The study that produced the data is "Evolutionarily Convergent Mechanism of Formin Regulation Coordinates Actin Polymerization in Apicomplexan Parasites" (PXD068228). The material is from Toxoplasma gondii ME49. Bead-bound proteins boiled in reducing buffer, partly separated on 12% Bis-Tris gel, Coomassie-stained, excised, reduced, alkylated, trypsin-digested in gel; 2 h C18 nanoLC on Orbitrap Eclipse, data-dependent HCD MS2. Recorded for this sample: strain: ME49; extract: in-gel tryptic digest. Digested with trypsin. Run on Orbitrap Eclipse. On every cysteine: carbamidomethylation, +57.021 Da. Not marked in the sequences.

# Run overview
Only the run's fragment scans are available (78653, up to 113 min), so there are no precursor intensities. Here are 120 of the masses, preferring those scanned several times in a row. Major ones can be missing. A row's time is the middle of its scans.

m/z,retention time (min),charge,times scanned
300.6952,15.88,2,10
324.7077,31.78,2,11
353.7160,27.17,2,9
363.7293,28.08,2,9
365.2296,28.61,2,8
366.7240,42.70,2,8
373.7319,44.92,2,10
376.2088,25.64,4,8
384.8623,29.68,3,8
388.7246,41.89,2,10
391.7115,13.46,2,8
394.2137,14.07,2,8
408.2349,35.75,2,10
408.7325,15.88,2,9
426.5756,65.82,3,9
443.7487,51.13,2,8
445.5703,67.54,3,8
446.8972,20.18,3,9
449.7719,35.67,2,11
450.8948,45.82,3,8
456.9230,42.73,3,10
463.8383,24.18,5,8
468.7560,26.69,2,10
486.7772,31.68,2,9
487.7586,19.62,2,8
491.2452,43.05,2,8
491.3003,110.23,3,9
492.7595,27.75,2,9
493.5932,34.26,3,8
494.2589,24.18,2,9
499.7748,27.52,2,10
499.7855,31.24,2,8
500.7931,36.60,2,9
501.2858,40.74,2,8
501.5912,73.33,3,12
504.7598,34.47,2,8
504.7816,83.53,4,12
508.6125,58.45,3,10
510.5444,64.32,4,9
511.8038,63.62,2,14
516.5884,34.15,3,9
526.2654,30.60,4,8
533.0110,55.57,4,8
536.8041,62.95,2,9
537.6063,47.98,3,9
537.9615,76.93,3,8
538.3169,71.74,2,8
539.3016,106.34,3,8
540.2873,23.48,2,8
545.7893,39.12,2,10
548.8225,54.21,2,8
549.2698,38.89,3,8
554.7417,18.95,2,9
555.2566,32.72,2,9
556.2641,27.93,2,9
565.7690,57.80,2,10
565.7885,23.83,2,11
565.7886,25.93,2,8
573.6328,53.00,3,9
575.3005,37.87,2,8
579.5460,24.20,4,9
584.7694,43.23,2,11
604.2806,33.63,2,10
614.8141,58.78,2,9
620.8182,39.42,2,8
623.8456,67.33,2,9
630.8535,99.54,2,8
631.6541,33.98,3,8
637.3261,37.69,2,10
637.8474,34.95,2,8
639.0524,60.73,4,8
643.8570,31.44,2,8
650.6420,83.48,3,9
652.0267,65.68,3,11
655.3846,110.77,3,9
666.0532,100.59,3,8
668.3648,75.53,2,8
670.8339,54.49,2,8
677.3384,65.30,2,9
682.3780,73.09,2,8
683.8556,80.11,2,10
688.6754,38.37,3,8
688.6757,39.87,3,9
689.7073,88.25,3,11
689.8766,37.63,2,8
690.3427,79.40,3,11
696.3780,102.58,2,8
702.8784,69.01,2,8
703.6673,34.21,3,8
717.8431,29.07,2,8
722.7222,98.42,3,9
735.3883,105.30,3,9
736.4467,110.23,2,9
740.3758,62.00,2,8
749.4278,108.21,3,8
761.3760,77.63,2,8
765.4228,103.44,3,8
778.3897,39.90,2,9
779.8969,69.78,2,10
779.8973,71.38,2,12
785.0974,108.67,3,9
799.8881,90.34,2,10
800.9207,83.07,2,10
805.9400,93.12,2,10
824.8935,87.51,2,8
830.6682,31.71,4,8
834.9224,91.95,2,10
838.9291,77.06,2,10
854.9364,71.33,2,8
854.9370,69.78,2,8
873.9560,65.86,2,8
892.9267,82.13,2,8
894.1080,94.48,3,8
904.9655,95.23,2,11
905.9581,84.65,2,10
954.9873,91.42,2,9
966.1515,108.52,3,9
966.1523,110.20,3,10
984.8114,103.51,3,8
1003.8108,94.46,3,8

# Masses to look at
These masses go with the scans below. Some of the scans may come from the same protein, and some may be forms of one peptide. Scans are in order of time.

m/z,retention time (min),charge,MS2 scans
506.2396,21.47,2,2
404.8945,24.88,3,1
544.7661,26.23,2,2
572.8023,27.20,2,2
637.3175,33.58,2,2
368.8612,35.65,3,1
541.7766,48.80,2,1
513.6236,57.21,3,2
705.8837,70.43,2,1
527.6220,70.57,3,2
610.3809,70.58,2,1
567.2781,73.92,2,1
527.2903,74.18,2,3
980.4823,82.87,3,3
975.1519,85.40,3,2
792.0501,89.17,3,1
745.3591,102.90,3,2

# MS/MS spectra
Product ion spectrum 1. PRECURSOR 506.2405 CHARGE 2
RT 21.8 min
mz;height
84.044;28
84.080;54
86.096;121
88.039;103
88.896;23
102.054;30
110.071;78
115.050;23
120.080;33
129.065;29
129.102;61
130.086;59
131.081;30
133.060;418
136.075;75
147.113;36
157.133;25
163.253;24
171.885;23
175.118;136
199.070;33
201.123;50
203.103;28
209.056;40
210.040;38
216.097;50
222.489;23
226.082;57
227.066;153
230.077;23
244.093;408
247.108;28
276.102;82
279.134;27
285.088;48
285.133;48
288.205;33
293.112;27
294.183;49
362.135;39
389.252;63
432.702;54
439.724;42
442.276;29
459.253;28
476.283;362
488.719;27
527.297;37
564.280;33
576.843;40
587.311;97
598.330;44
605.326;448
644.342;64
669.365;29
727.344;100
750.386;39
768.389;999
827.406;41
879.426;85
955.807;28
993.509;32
Possible peptides:
* DQYESTLR - near certain, 99%
Peak identities: y1 (175.118) | y2 (288.205) | y3 (389.252) | y4 (476.283) | y5 (605.326) | y6 (768.389) | b2 (244.093) | y4-NH3 (459.253) | y5-H2O (587.311) | y6-H2O (750.386) | y7-NH3 (879.426) | y7-H2O^2 (439.724) | b2-H2O (226.082) | b2-NH3 (227.066) | a1 (88.039) | a2 (216.097) | internal YE (293.112) | imm. E-H2O (84.044) | imm. L/I (86.096) | imm. E (102.054) | imm. Y (136.075)

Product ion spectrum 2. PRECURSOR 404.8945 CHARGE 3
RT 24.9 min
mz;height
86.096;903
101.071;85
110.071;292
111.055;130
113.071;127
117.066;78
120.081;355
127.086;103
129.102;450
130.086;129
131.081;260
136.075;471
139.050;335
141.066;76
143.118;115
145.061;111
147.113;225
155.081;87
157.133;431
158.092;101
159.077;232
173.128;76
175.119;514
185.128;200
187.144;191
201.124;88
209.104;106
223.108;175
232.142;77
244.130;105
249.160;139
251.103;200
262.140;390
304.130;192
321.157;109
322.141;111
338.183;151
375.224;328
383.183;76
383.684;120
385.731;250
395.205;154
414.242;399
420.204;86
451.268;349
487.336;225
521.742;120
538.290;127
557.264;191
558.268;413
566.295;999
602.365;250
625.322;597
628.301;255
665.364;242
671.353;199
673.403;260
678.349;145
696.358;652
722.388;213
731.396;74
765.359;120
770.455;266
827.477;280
Possible peptides:
* ASGGLGPADAIKR - near certain, 99%
Peak identities: y1 (175.119) | y4 (487.336) | y5 (602.365) | y6 (673.403) | y7 (770.455) | y7^2 (385.731) | y8 (827.477) | y8^2 (414.242) | b2 (159.077) | y1-NH3 (158.092) | b2-H2O (141.066) | a2 (131.081) | imm. L/I (86.096)

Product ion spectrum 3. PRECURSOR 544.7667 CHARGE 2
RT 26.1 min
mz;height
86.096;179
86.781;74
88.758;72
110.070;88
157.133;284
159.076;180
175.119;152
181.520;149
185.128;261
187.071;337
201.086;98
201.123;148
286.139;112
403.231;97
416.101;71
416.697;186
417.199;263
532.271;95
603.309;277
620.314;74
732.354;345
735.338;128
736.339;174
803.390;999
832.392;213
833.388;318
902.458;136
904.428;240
Possible peptides:
* DAVAEAEVER - near certain, 99%
Peak identities: y1 (175.119) | y3 (403.231) | y4 (532.271) | y5 (603.309) | y6 (732.354) | y7 (803.390) | y8 (902.458) | b2 (187.071) | b3 (286.139) | a2 (159.076) | internal AE (201.086)

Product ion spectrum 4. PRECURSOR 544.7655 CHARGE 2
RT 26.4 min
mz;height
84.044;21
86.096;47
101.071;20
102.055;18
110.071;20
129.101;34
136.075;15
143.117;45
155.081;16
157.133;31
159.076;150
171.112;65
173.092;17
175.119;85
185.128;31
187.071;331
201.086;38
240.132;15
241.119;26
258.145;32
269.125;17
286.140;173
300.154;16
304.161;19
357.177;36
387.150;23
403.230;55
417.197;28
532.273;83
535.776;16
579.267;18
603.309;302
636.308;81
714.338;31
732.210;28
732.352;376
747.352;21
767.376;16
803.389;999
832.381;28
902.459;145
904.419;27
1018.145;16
Same precursor as scan 3 and at about the same time. Shared peaks include that scan's b3, y1, y3, y4, y5, y6, y7 and y8.
Possible peptides:
* DAVAEAEVER - near certain, 99%
Peak identities: y1 (175.119) | y2 (304.161) | y3 (403.230) | y4 (532.273) | y5 (603.309) | y6 (732.352) | y7 (803.389) | y8 (902.459) | b2 (187.071) | b3 (286.140) | b4 (357.177) | y6-H2O (714.338) | a2 (159.076) | a3 (258.145) | internal AV-CO (143.117) | internal AV (171.112) | internal AE-CO (173.092) | internal AE (201.086) | internal VAE (300.154) | imm. E-H2O (84.044) | imm. E (102.055)

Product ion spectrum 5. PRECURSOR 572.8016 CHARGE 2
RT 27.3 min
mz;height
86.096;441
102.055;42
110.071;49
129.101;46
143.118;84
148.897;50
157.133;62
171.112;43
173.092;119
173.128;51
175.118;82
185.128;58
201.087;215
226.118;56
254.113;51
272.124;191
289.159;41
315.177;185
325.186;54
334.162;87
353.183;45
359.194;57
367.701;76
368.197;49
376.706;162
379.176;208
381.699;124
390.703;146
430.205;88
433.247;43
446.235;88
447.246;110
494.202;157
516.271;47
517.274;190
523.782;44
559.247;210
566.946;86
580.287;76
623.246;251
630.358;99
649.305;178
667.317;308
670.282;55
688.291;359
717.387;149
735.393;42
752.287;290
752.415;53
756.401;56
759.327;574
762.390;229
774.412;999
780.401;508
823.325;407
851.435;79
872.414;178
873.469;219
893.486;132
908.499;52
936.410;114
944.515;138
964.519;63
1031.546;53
Possible peptides:
* EAAVGSLASSPR - near certain, 99%
Peak identities: y1 (175.118) | y4 (446.235) | y5 (517.274) | y6 (630.358) | y7 (717.387) | y7^2 (359.194) | y8 (774.412) | y10 (944.515) | b2 (201.087) | b3 (272.124) | y8-H2O (756.401) | b3-H2O (254.113) | b4-H2O (353.183) | a1 (102.055) | a2 (173.092) | imm. L/I (86.096)
Probably mixed in: KDHGAASILAEEDGM(+15.99)R [z=3] - y3 (379.176) | y4 (494.202) | y5 (623.246) | b7 (667.317) | y6 (752.287) | b8 (780.401) | y7 (823.325) | b9 (893.486) | y8 (936.410) | b10 (964.519)

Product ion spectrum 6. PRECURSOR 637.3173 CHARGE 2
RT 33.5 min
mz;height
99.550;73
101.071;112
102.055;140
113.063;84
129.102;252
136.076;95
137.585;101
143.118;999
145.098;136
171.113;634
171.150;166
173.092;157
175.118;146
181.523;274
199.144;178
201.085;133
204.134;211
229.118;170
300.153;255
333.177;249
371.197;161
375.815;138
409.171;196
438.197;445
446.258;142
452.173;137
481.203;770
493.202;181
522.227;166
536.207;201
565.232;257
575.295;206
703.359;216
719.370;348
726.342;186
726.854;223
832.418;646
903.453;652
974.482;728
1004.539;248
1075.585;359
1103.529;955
Possible peptides:
* AVEAAEQELEGK - near certain, 99%
Peak identities: y2 (204.134) | y3 (333.177) | y4 (446.258) | y5 (575.295) | y6 (703.359) | y7 (832.418) | y8 (903.453) | y9 (974.482) | y10 (1103.529) | b2 (171.113) | b3 (300.153) | b4 (371.197) | y1-H2O (129.102) | a2 (143.118) | internal EA-CO (173.092) | internal EA (201.085) | internal VE (229.118) | imm. Q (101.071) | imm. E (102.055)

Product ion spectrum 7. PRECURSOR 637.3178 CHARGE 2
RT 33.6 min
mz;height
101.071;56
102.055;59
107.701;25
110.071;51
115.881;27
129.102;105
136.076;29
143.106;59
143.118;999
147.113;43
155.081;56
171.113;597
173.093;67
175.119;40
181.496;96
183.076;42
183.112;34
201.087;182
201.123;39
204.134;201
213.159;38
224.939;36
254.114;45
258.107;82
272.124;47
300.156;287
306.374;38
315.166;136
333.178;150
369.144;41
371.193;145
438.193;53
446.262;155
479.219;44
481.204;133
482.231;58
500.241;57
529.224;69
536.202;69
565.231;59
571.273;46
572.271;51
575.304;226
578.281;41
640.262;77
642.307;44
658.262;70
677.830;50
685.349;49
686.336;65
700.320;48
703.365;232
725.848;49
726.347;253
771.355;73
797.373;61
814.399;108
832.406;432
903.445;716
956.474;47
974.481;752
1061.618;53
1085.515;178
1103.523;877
Same precursor as scan 6 and at about the same time. Shared peaks include scan 6's y3, y4, y5, y6, y7, y8, y9 and y10.
Possible peptides:
* AVEAAEQELEGK - near certain, 99%
Peak identities: y1 (147.113) | y2 (204.134) | y3 (333.178) | y4 (446.262) | y5 (575.304) | y6 (703.365) | y7 (832.406) | y8 (903.445) | y9 (974.481) | y10 (1103.523) | b2 (171.113) | b3 (300.156) | b4 (371.193) | b6 (571.273) | y1-H2O (129.102) | y3-H2O (315.166) | y6-H2O (685.349) | y6-NH3 (686.336) | y7-H2O (814.399) | y9-H2O (956.474) | y10-H2O (1085.515) | a2 (143.118) | internal EA-CO (173.093) | internal EA-H2O (183.076) | internal EA (201.087) | internal EAA-H2O (254.114) | internal EQ (258.107) | internal EAA (272.124) | imm. Q (101.071) | imm. E (102.055)

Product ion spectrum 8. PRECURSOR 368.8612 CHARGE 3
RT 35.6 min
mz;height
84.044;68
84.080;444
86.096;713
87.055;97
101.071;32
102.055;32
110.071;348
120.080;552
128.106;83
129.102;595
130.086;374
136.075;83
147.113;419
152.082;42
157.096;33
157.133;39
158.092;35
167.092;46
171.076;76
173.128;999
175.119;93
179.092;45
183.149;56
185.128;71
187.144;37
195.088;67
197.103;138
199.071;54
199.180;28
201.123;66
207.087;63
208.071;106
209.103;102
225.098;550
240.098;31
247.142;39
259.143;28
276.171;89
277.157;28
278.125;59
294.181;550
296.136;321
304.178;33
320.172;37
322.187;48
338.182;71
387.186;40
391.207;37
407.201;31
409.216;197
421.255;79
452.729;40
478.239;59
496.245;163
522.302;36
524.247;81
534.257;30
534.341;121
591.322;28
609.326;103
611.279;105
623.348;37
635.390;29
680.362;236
Possible peptides:
* SLSHALSDFK - near certain, 99%
Peak identities: y1 (147.113) | y2 (294.181) | y6 (680.362) | y8^2 (452.729) | b2 (201.123) | b5 (496.245) | b6 (609.326) | y1-H2O (129.102) | y1-NH3 (130.086) | y2-H2O (276.171) | y2-NH3 (277.157) | b4-H2O (407.201) | b5-H2O (478.239) | b6-H2O (591.322) | a2 (173.128) | internal AL-CO (157.133) | internal AL (185.128) | internal SH-CO (197.103) | internal SH-H2O (207.087) | internal HA (209.103) | internal SH (225.098) | internal SHA-H2O (278.125) | internal SHA (296.136) | internal LSH-H2O (320.172) | internal HAL (322.187) | internal LSH (338.182) | internal ALSD (387.186) | internal LSHA (409.216) | imm. K-NH3 (84.080) | imm. L/I (86.096) | imm. H (110.071) | imm. F (120.080)

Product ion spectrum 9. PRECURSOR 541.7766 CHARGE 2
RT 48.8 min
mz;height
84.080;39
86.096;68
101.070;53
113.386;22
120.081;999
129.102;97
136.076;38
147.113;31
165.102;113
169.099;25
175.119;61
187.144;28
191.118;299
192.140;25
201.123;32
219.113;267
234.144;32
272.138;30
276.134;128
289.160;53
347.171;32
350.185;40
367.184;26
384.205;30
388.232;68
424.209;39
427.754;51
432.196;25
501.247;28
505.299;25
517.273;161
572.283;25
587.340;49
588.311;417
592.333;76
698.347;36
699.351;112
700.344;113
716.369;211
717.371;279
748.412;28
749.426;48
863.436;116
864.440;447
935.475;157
Possible peptides: none found

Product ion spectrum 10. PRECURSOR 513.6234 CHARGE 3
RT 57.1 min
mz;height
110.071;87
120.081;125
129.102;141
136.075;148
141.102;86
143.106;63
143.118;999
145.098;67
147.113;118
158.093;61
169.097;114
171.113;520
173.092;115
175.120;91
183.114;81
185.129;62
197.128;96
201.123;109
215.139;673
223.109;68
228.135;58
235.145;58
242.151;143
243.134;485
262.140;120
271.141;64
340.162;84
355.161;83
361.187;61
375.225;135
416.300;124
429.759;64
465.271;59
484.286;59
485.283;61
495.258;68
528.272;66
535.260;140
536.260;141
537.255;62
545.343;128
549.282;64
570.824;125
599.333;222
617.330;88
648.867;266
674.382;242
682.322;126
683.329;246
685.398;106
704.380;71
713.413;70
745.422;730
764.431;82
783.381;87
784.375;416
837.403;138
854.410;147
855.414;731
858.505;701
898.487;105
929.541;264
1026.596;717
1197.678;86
Possible peptides:
* LEVGNPALAEELRK - near certain, 99%
Peak identities: y1 (147.113) | y3 (416.300) | y4 (545.343) | y5 (674.382) | y6 (745.422) | y7 (858.505) | y7^2 (429.759) | y8 (929.541) | y8^2 (465.271) | y9 (1026.596) | y10^2 (570.824) | y11^2 (599.333) | y12^2 (648.867) | b2 (243.134) | y1-H2O (129.102) | y13-H2O^2 (704.380) | b5-H2O (495.258) | a2 (215.139) | internal PA-CO (141.102) | internal PA (169.097) | internal AL (185.129) | internal VGN (271.141) | internal GNPA (340.162)

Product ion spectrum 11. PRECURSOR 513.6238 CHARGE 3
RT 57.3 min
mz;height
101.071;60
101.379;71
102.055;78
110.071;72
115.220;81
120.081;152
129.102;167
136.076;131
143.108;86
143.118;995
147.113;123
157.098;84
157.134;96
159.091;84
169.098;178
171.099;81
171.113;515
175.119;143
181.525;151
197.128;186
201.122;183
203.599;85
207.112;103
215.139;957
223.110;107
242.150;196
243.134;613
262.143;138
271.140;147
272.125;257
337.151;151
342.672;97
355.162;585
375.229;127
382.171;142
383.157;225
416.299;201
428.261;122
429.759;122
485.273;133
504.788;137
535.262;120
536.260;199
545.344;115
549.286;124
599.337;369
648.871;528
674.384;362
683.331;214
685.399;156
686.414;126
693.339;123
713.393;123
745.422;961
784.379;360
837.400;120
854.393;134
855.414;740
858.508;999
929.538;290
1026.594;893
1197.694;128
The same precursor as scan 10 and at about the same time. The peaks in common include scan 10's y5, y6, y7, y7^2, y8, y9, y11^2 and y12^2.
Possible peptides:
* LEVGNPALAEELRK - near certain, 99%
Peak identities: y1 (147.113) | y3 (416.299) | y4 (545.344) | y5 (674.384) | y6 (745.422) | y7 (858.508) | y7^2 (429.759) | y8 (929.538) | y9 (1026.594) | y11^2 (599.337) | y12^2 (648.871) | y13^2 (713.393) | b2 (243.134) | y1-H2O (129.102) | y9-H2O^2 (504.788) | a2 (215.139) | internal VG (157.098) | internal PA (169.098) | internal VGN (271.140) | imm. E (102.055)

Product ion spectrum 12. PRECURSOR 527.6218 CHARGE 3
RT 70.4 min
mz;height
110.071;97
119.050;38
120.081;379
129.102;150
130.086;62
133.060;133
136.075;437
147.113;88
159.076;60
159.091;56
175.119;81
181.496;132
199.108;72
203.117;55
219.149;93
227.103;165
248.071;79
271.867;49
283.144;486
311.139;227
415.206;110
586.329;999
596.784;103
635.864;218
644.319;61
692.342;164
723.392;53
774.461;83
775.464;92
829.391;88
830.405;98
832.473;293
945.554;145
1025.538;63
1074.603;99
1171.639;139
Possible peptides:
* YFVPELPRPYTAK - near certain, 99%
Peak identities: y1 (147.113) | y7 (832.473) | y8 (945.554) | y9 (1074.603) | y10 (1171.639) | y10^2 (586.329) | y11^2 (635.864) | b2 (311.139) | y1-H2O (129.102) | y1-NH3 (130.086) | a2 (283.144) | internal PE-CO (199.108) | internal PE (227.103) | imm. F (120.081) | imm. Y (136.075)

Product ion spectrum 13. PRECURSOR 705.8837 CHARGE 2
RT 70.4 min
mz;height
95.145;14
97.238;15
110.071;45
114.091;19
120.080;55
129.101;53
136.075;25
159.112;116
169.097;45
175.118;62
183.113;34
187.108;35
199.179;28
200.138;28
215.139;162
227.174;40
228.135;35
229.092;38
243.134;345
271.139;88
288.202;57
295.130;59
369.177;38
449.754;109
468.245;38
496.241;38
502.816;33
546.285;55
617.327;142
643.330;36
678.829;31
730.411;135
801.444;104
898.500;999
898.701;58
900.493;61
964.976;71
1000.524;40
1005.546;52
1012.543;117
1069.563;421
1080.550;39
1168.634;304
Relative to scan 10, the neutral mass is about 128.10 Da lighter. Recurring here: that scan's b2. Shifted by that mass: scan 10's y3 to 288.202 (y2 here), y5 to 546.285 (y4 here), y6 to 617.327 (y5 here), y7 to 730.411 (y6 here), y8 to 801.444 (y7 here).
Possible peptides:
* LEVGNPALAEELR - near certain, 99%
Peak identities: y1 (175.118) | y2 (288.202) | y4 (546.285) | y5 (617.327) | y6 (730.411) | y7 (801.444) | y8 (898.500) | y8^2 (449.754) | y9 (1012.543) | y10 (1069.563) | y11 (1168.634) | b2 (243.134) | b5-NH3 (496.241) | a2 (215.139) | internal PA (169.097) | internal VGN (271.139)

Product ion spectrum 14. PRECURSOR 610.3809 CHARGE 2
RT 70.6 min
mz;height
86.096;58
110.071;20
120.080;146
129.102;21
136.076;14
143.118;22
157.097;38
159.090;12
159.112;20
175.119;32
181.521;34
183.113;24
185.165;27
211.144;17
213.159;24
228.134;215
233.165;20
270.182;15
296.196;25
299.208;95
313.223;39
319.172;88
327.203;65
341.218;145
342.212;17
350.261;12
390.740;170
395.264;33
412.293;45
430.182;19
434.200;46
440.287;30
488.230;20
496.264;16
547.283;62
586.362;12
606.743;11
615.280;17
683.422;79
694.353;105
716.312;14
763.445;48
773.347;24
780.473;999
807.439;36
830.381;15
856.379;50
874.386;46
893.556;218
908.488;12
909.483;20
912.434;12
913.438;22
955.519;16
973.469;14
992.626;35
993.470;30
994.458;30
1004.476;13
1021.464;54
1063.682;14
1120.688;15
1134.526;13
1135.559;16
Possible peptides:
* VGAVLPPLQVAR - near certain, 99%
Peak identities: y1 (175.119) | y5 (586.362) | y6 (683.422) | y6^2 (342.212) | y7 (780.473) | y7^2 (390.740) | y8 (893.556) | y9 (992.626) | y11 (1120.688) | b2 (157.097) | b3 (228.134) | b4 (327.203) | b5 (440.287) | y7-NH3 (763.445) | a2 (129.102) | a4 (299.208) | a5 (412.293) | internal VL-CO (185.165) | internal LP (211.144) | internal VL (213.159) | internal LQV (341.218) | imm. L/I (86.096)
Probably mixed in: RAEEETGTFIFLDGSR [z=3] - y3 (319.172) | y4 (434.200) | y5 (547.283) | y6 (694.353) | b7 (773.347) | y7 (807.439) | b8 (874.386) | b9 (1021.464)

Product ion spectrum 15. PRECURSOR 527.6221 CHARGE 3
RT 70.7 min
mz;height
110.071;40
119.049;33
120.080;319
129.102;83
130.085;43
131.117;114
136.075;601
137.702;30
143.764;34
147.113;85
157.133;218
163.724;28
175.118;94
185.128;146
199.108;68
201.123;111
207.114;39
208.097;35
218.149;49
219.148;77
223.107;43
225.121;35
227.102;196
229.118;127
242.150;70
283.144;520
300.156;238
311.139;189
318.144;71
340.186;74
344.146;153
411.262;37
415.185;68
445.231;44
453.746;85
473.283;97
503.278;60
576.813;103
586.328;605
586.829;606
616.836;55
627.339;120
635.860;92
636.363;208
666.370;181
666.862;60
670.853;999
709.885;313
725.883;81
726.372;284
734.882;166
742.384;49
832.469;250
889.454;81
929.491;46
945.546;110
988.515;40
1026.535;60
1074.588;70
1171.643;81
Same precursor as scan 12 and at about the same time. The peaks in common include that scan's b2, y1, y7, y8, y9, y10, y10^2 and y11^2.
Possible peptides:
* YFVPELPRPYTAK - near certain, 99%
Peak identities: y1 (147.113) | y2 (218.149) | y7 (832.469) | y8 (945.546) | y8^2 (473.283) | y9 (1074.588) | y10 (1171.643) | y10^2 (586.328) | y11^2 (635.860) | b2 (311.139) | y1-H2O (129.102) | y1-NH3 (130.085) | y2-NH3 (201.123) | y11-NH3^2 (627.339) | a2 (283.144) | internal PEL (340.186) | imm. F (120.080) | imm. Y (136.075) | y10^2 13C (586.829)

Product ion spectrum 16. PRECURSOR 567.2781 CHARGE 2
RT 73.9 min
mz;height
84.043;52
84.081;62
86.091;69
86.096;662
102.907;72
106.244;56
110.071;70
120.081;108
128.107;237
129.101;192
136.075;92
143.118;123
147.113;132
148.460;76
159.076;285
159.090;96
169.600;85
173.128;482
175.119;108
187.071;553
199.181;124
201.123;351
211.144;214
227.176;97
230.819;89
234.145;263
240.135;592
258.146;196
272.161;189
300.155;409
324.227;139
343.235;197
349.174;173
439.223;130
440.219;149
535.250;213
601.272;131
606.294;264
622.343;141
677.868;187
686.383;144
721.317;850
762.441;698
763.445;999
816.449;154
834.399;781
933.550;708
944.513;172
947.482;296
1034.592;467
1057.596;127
Possible peptides:
* DALLDAWDSK - near certain, 99%
Peak identities: y1 (147.113) | y2 (234.145) | y3 (349.174) | y4 (535.250) | y5 (606.294) | y6 (721.317) | y7 (834.399) | y8 (947.482) | b2 (187.071) | b3 (300.155) | y1-H2O (129.101) | a2 (159.076) | a3 (272.161) | imm. K-NH3 (84.081) | imm. L/I (86.096) | imm. W (159.090)

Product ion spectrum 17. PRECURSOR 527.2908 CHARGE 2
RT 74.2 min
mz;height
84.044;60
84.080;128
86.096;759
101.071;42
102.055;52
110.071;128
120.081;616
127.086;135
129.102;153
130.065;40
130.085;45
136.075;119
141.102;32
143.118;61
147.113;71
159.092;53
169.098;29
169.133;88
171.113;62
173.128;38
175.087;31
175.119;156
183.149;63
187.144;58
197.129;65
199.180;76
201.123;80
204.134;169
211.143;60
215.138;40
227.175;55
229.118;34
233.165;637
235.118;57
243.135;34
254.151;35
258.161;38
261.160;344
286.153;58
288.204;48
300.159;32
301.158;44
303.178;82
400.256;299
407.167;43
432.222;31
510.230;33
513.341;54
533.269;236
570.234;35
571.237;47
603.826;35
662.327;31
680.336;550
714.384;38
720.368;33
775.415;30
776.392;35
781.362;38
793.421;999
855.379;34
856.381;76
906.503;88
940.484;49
Possible peptides:
* FLLFTEQR - near certain, 99%
Peak identities: y1 (175.119) | y2 (303.178) | y3 (432.222) | y4 (533.269) | y5 (680.336) | y6 (793.421) | y7 (906.503) | b2 (261.160) | y2-NH3 (286.153) | y5-H2O (662.327) | y6-H2O (775.415) | y6-NH3 (776.392) | a2 (233.165) | internal LL-CO (199.180) | internal LL (227.175) | imm. E-H2O (84.044) | imm. L/I (86.096) | imm. Q (101.071) | imm. E (102.055) | imm. F (120.081)

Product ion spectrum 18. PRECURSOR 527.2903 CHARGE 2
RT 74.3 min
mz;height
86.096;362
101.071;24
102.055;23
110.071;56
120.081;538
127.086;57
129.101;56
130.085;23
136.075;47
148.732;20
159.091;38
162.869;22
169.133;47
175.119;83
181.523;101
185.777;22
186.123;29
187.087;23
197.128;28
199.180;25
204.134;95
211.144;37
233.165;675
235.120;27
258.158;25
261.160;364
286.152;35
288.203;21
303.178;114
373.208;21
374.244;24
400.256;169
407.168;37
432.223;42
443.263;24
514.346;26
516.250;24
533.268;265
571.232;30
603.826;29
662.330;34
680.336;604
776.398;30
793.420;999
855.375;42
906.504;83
The same precursor as scan 17 and at about the same time. The peaks in common include that scan's b2, y1, y2, y3, y4, y5, y6 and y7.
Possible peptides:
* FLLFTEQR - near certain, 99%
Peak identities: y1 (175.119) | y2 (303.178) | y3 (432.223) | y4 (533.268) | y5 (680.336) | y6 (793.420) | y7 (906.504) | b2 (261.160) | b3 (374.244) | y2-NH3 (286.152) | y5-H2O (662.330) | y6-NH3 (776.398) | a2 (233.165) | imm. L/I (86.096) | imm. Q (101.071) | imm. E (102.055) | imm. F (120.081)

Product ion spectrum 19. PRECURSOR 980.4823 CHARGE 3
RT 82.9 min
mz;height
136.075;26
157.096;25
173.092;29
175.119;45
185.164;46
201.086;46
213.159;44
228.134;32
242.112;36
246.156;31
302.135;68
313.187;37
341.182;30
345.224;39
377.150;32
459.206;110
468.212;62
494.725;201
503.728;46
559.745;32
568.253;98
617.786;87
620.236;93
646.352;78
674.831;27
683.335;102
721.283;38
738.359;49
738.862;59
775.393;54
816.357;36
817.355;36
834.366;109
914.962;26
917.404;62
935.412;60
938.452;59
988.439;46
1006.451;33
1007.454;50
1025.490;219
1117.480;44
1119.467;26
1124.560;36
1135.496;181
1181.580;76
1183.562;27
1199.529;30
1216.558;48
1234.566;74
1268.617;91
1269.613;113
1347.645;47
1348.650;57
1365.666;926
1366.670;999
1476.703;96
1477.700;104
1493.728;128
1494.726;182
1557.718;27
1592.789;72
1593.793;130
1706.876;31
Possible peptides:
* TM(+15.99)QNETLTAEVIVQPSGVSYETAEVAR - near certain, 99%
Peak identities: y1 (175.119) | y2 (246.156) | y3 (345.224) | y6 (646.352) | y7 (775.393) | y8 (938.452) | y9 (1025.490) | y10 (1124.560) | y11 (1181.580) | y12 (1268.617) | y13 (1365.666) | y13^2 (683.335) | y14 (1493.728) | y15 (1592.789) | b3 (377.150) | b5 (620.236) | b6 (721.283) | b7 (834.366) | b8 (935.412) | b9 (1006.451) | b10 (1135.496) | b11 (1234.566) | b12 (1347.645) | y13-NH3 (1348.650) | y14-NH3 (1476.703) | y14-H2O^2 (738.359) | b7-H2O (816.357) | b8-H2O (917.404) | b9-H2O (988.439) | b10-H2O (1117.480) | b11-H2O (1216.558) | internal GV (157.096) | internal TA (173.092) | internal VI-CO (185.164) | internal AE (201.086) | internal VI (213.159) | internal VQ (228.134) | internal PSG (242.112) | internal TAE (302.135) | internal PSGV (341.182) | imm. Y (136.075) | y14-H2O^2 13C (738.862) | b7-H2O 13C (817.355) | y12 13C (1269.613) | y13 13C (1366.670) | y14-NH3 13C (1477.700) | y14 13C (1494.726) | y15 13C (1593.793)

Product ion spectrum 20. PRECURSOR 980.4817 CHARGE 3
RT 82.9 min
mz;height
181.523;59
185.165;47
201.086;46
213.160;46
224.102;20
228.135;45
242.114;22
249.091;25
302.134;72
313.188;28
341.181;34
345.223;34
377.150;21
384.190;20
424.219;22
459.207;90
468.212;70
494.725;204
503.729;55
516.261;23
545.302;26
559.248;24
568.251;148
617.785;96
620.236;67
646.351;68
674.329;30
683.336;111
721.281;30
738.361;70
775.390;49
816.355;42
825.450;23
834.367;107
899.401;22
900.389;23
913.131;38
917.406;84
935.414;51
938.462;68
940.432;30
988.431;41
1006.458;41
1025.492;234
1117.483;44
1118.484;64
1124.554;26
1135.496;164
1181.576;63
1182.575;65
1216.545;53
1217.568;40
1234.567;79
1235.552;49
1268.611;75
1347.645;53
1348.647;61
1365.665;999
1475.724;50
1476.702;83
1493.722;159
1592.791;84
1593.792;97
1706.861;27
The same precursor as scan 19 and at about the same time. Recurring here: that scan's y9, y10, y11, y12, y13, y13^2, y14 and y15.
Possible peptides:
* TM(+15.99)QNETLTAEVIVQPSGVSYETAEVAR - near certain, 99%
Peak identities: y3 (345.223) | y5 (545.302) | y6 (646.351) | y7 (775.390) | y8 (938.462) | y9 (1025.492) | y10 (1124.554) | y11 (1181.576) | y12 (1268.611) | y13 (1365.665) | y13^2 (683.336) | y14 (1493.722) | y15 (1592.791) | b2 (249.091) | b3 (377.150) | b5 (620.236) | b6 (721.281) | b7 (834.367) | b8 (935.414) | b9 (1006.458) | b10 (1135.496) | b11 (1234.567) | b12 (1347.645) | y13-NH3 (1348.647) | y13-H2O^2 (674.329) | y14-H2O (1475.724) | y14-NH3 (1476.702) | y14-H2O^2 (738.361) | b7-H2O (816.355) | b8-H2O (917.406) | b9-H2O (988.431) | b10-H2O (1117.483) | b10-NH3 (1118.484) | b11-H2O (1216.545) | internal VI-CO (185.165) | internal AE (201.086) | internal VI (213.160) | internal PSG-H2O (224.102) | internal VQ (228.135) | internal PSG (242.114) | internal TAE (302.134) | internal PSGV (341.181) | y11 13C (1182.575) | y15 13C (1593.792)

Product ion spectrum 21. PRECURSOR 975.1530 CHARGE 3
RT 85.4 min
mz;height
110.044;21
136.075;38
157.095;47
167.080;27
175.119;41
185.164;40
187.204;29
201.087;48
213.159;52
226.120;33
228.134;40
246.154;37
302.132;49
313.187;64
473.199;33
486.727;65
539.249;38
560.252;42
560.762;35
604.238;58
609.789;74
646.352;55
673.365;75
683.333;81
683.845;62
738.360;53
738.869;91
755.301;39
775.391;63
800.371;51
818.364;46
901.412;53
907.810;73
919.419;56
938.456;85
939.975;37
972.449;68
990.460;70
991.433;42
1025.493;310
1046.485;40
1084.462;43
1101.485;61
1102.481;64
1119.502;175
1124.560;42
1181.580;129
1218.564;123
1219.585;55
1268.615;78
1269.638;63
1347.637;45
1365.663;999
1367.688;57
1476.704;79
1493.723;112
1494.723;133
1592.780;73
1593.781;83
Against scan 20, this peptide measures about 15.99 Da lighter. The peaks in common include scan 20's y9, y10, y11, y12, y13, y13^2, y14 and y15. Shifted by that mass: scan 20's b5 to 604.238, b7 to 818.364, b8 to 919.419, b9 to 990.460, b10 to 1119.502.
Possible peptides:
* TMQNETLTAEVIVQPSGVSYETAEVAR - near certain, 99%
Peak identities: y1 (175.119) | y2 (246.154) | y6 (646.352) | y7 (775.391) | y8 (938.456) | y9 (1025.493) | y10 (1124.560) | y11 (1181.580) | y12 (1268.615) | y13 (1365.663) | y13^2 (683.333) | y14 (1493.723) | y15 (1592.780) | b5 (604.238) | b7 (818.364) | b8 (919.419) | b9 (990.460) | b10 (1119.502) | b11 (1218.564) | y13-H2O (1347.637) | y14-NH3 (1476.704) | y14-H2O^2 (738.360) | b7-H2O (800.371) | b8-H2O (901.412) | b9-H2O (972.449) | b10-H2O (1101.485) | b10-NH3 (1102.481) | internal GV (157.095) | internal VI-CO (185.164) | internal AE (201.087) | internal VI (213.159) | internal QP (226.120) | internal VQ (228.134) | internal TAE (302.132) | internal QNET (473.199) | imm. Y (136.075) | y14 13C (1494.723) | y15 13C (1593.781)

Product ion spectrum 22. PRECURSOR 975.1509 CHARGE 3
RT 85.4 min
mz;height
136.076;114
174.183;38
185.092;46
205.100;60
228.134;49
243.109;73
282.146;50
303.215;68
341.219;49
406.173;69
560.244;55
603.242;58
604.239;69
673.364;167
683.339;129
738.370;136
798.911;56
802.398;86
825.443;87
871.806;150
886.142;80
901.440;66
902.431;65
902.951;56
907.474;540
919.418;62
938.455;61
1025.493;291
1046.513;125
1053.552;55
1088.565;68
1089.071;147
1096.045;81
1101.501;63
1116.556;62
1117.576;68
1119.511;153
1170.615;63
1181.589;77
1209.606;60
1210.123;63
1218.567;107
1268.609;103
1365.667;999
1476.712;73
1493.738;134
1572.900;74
The same precursor as scan 21 and at about the same time. Recurring here: that scan's b11, y8, y9, y11, y12, y13, y13^2 and y14.
Possible peptides:
* TMQNETLTAEVIVQPSGVSYETAEVAR - very likely, 90%
Peak identities: y8 (938.455) | y9 (1025.493) | y11 (1181.589) | y12 (1268.609) | y13 (1365.667) | y13^2 (683.339) | y14 (1493.738) | y20^2 (1053.552) | b5 (604.239) | b8 (919.418) | b10 (1119.511) | b11 (1218.567) | y14-NH3 (1476.712) | y14-H2O^2 (738.370) | b10-H2O (1101.501) | a2 (205.100) | internal PS (185.092) | internal VQ (228.134) | internal QN (243.109) | internal IVQ (341.219) | imm. Y (136.076)

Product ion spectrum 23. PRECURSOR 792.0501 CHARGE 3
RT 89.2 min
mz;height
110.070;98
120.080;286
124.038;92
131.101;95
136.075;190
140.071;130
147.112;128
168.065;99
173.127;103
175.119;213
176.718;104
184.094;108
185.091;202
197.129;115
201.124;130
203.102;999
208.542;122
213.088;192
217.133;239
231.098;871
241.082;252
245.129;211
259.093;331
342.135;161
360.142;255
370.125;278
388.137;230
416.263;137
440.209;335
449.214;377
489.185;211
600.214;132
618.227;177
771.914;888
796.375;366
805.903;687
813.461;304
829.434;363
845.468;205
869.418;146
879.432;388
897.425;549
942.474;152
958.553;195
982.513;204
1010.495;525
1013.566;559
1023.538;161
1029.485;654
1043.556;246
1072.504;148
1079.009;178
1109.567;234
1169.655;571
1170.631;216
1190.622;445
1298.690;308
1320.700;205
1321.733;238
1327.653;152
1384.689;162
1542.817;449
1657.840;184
Possible peptides:
* TEEEEVDPFEGVSEHSLSLLK - near certain, 99%
Peak identities: y1 (147.112) | y9 (1013.566) | y11 (1169.655) | y12 (1298.690) | y14 (1542.817) | y14^2 (771.914) | y15 (1657.840) | y15^2 (829.434) | b2 (231.098) | b3 (360.142) | b4 (489.185) | b5 (618.227) | b2-H2O (213.088) | b3-H2O (342.135) | b5-H2O (600.214) | a2 (203.102) | internal EEE-H2O (370.125) | internal EEE (388.137) | imm. H (110.070) | imm. F (120.080)

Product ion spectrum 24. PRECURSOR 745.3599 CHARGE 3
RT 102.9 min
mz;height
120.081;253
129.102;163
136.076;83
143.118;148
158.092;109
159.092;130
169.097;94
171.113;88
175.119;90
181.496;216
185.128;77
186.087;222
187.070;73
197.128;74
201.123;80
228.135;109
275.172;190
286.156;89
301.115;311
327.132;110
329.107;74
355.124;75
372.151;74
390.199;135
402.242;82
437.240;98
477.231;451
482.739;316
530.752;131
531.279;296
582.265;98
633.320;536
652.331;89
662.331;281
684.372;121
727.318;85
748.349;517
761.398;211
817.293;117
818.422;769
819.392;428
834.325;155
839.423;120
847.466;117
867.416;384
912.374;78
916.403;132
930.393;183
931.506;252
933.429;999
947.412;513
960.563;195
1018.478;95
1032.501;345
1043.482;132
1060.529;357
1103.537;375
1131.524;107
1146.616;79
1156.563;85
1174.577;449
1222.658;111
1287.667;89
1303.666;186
Possible peptides:
* ANDAFEDALLAAVNADGVSDQK - near certain, 99%
Peak identities: y2 (275.172) | y3 (390.199) | y4 (477.231) | y6 (633.320) | y7 (748.349) | y8 (819.392) | y9 (933.429) | y10 (1032.501) | y11 (1103.537) | y12 (1174.577) | y13 (1287.667) | b2 (186.087) | b3 (301.115) | b4 (372.151) | b8 (834.325) | b9 (947.412) | b11 (1131.524) | y1-H2O (129.102) | y9-NH3 (916.403) | y12-H2O (1156.563) | b4-NH3 (355.124) | b8-NH3 (817.293) | b9-NH3 (930.393) | a2 (158.092) | internal AV-CO (143.118) | internal AV (171.113) | internal AL (185.128) | internal DA (187.070) | imm. F (120.081)

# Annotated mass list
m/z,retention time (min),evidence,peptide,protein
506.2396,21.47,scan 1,DQYESTLR,Utp14 (S8GN30)
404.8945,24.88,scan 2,ASGGLGPADAIKR,Utp14 (S8GN30)
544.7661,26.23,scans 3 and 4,DAVAEAEVER,Utp14 (S8GN30)
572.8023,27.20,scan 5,EAAVGSLASSPR,IMC12
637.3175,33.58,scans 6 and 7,AVEAAEQELEGK,Utp14 (S8GN30)
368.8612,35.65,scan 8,SLSHALSDFK,Utp14 (S8GN30)
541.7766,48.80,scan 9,unknown,-
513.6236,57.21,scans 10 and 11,LEVGNPALAEELRK,Utp14 (S8GN30)
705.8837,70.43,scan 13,LEVGNPALAEELR,Utp14 (S8GN30)
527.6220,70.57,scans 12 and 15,YFVPELPRPYTAK,Utp14 (S8GN30)
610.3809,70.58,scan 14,VGAVLPPLQVAR,Utp14 (S8GN30)
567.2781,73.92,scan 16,DALLDAWDSK,Utp14 (S8GN30)
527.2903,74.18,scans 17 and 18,FLLFTEQR,Utp14 (S8GN30)
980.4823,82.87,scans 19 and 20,TM(+15.99)QNETLTAEVIVQPSGVSYETAEVAR,IMC12
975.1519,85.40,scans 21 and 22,TMQNETLTAEVIVQPSGVSYETAEVAR,IMC12
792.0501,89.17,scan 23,TEEEEVDPFEGVSEHSLSLLK,Utp14 (S8GN30)
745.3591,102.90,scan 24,ANDAFEDALLAAVNADGVSDQK,Utp14 (S8GN30)

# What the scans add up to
- Scans 1, 2, 3, 4, 6, 7, 8, 10, 11, 12, 13, 14, 15, 16, 17, 18, 23 and 24: 13 peptides of Utp14 (TGME49_205500, S8GN30). These scans cover residues 213-233, 389-420, 423-435, 447-454, 486-499, 679-688, 706-717, 952-972, 997-1008 and 1017-1026 of its 1037 residues.
- Scans 5, 19, 20, 21 and 22: 2 peptides of Alveolin domain containing intermediate filament IMC12 (IMC12, A0A125YQN0). These scans cover residues 210-236 and 241-252 of its 277 residues.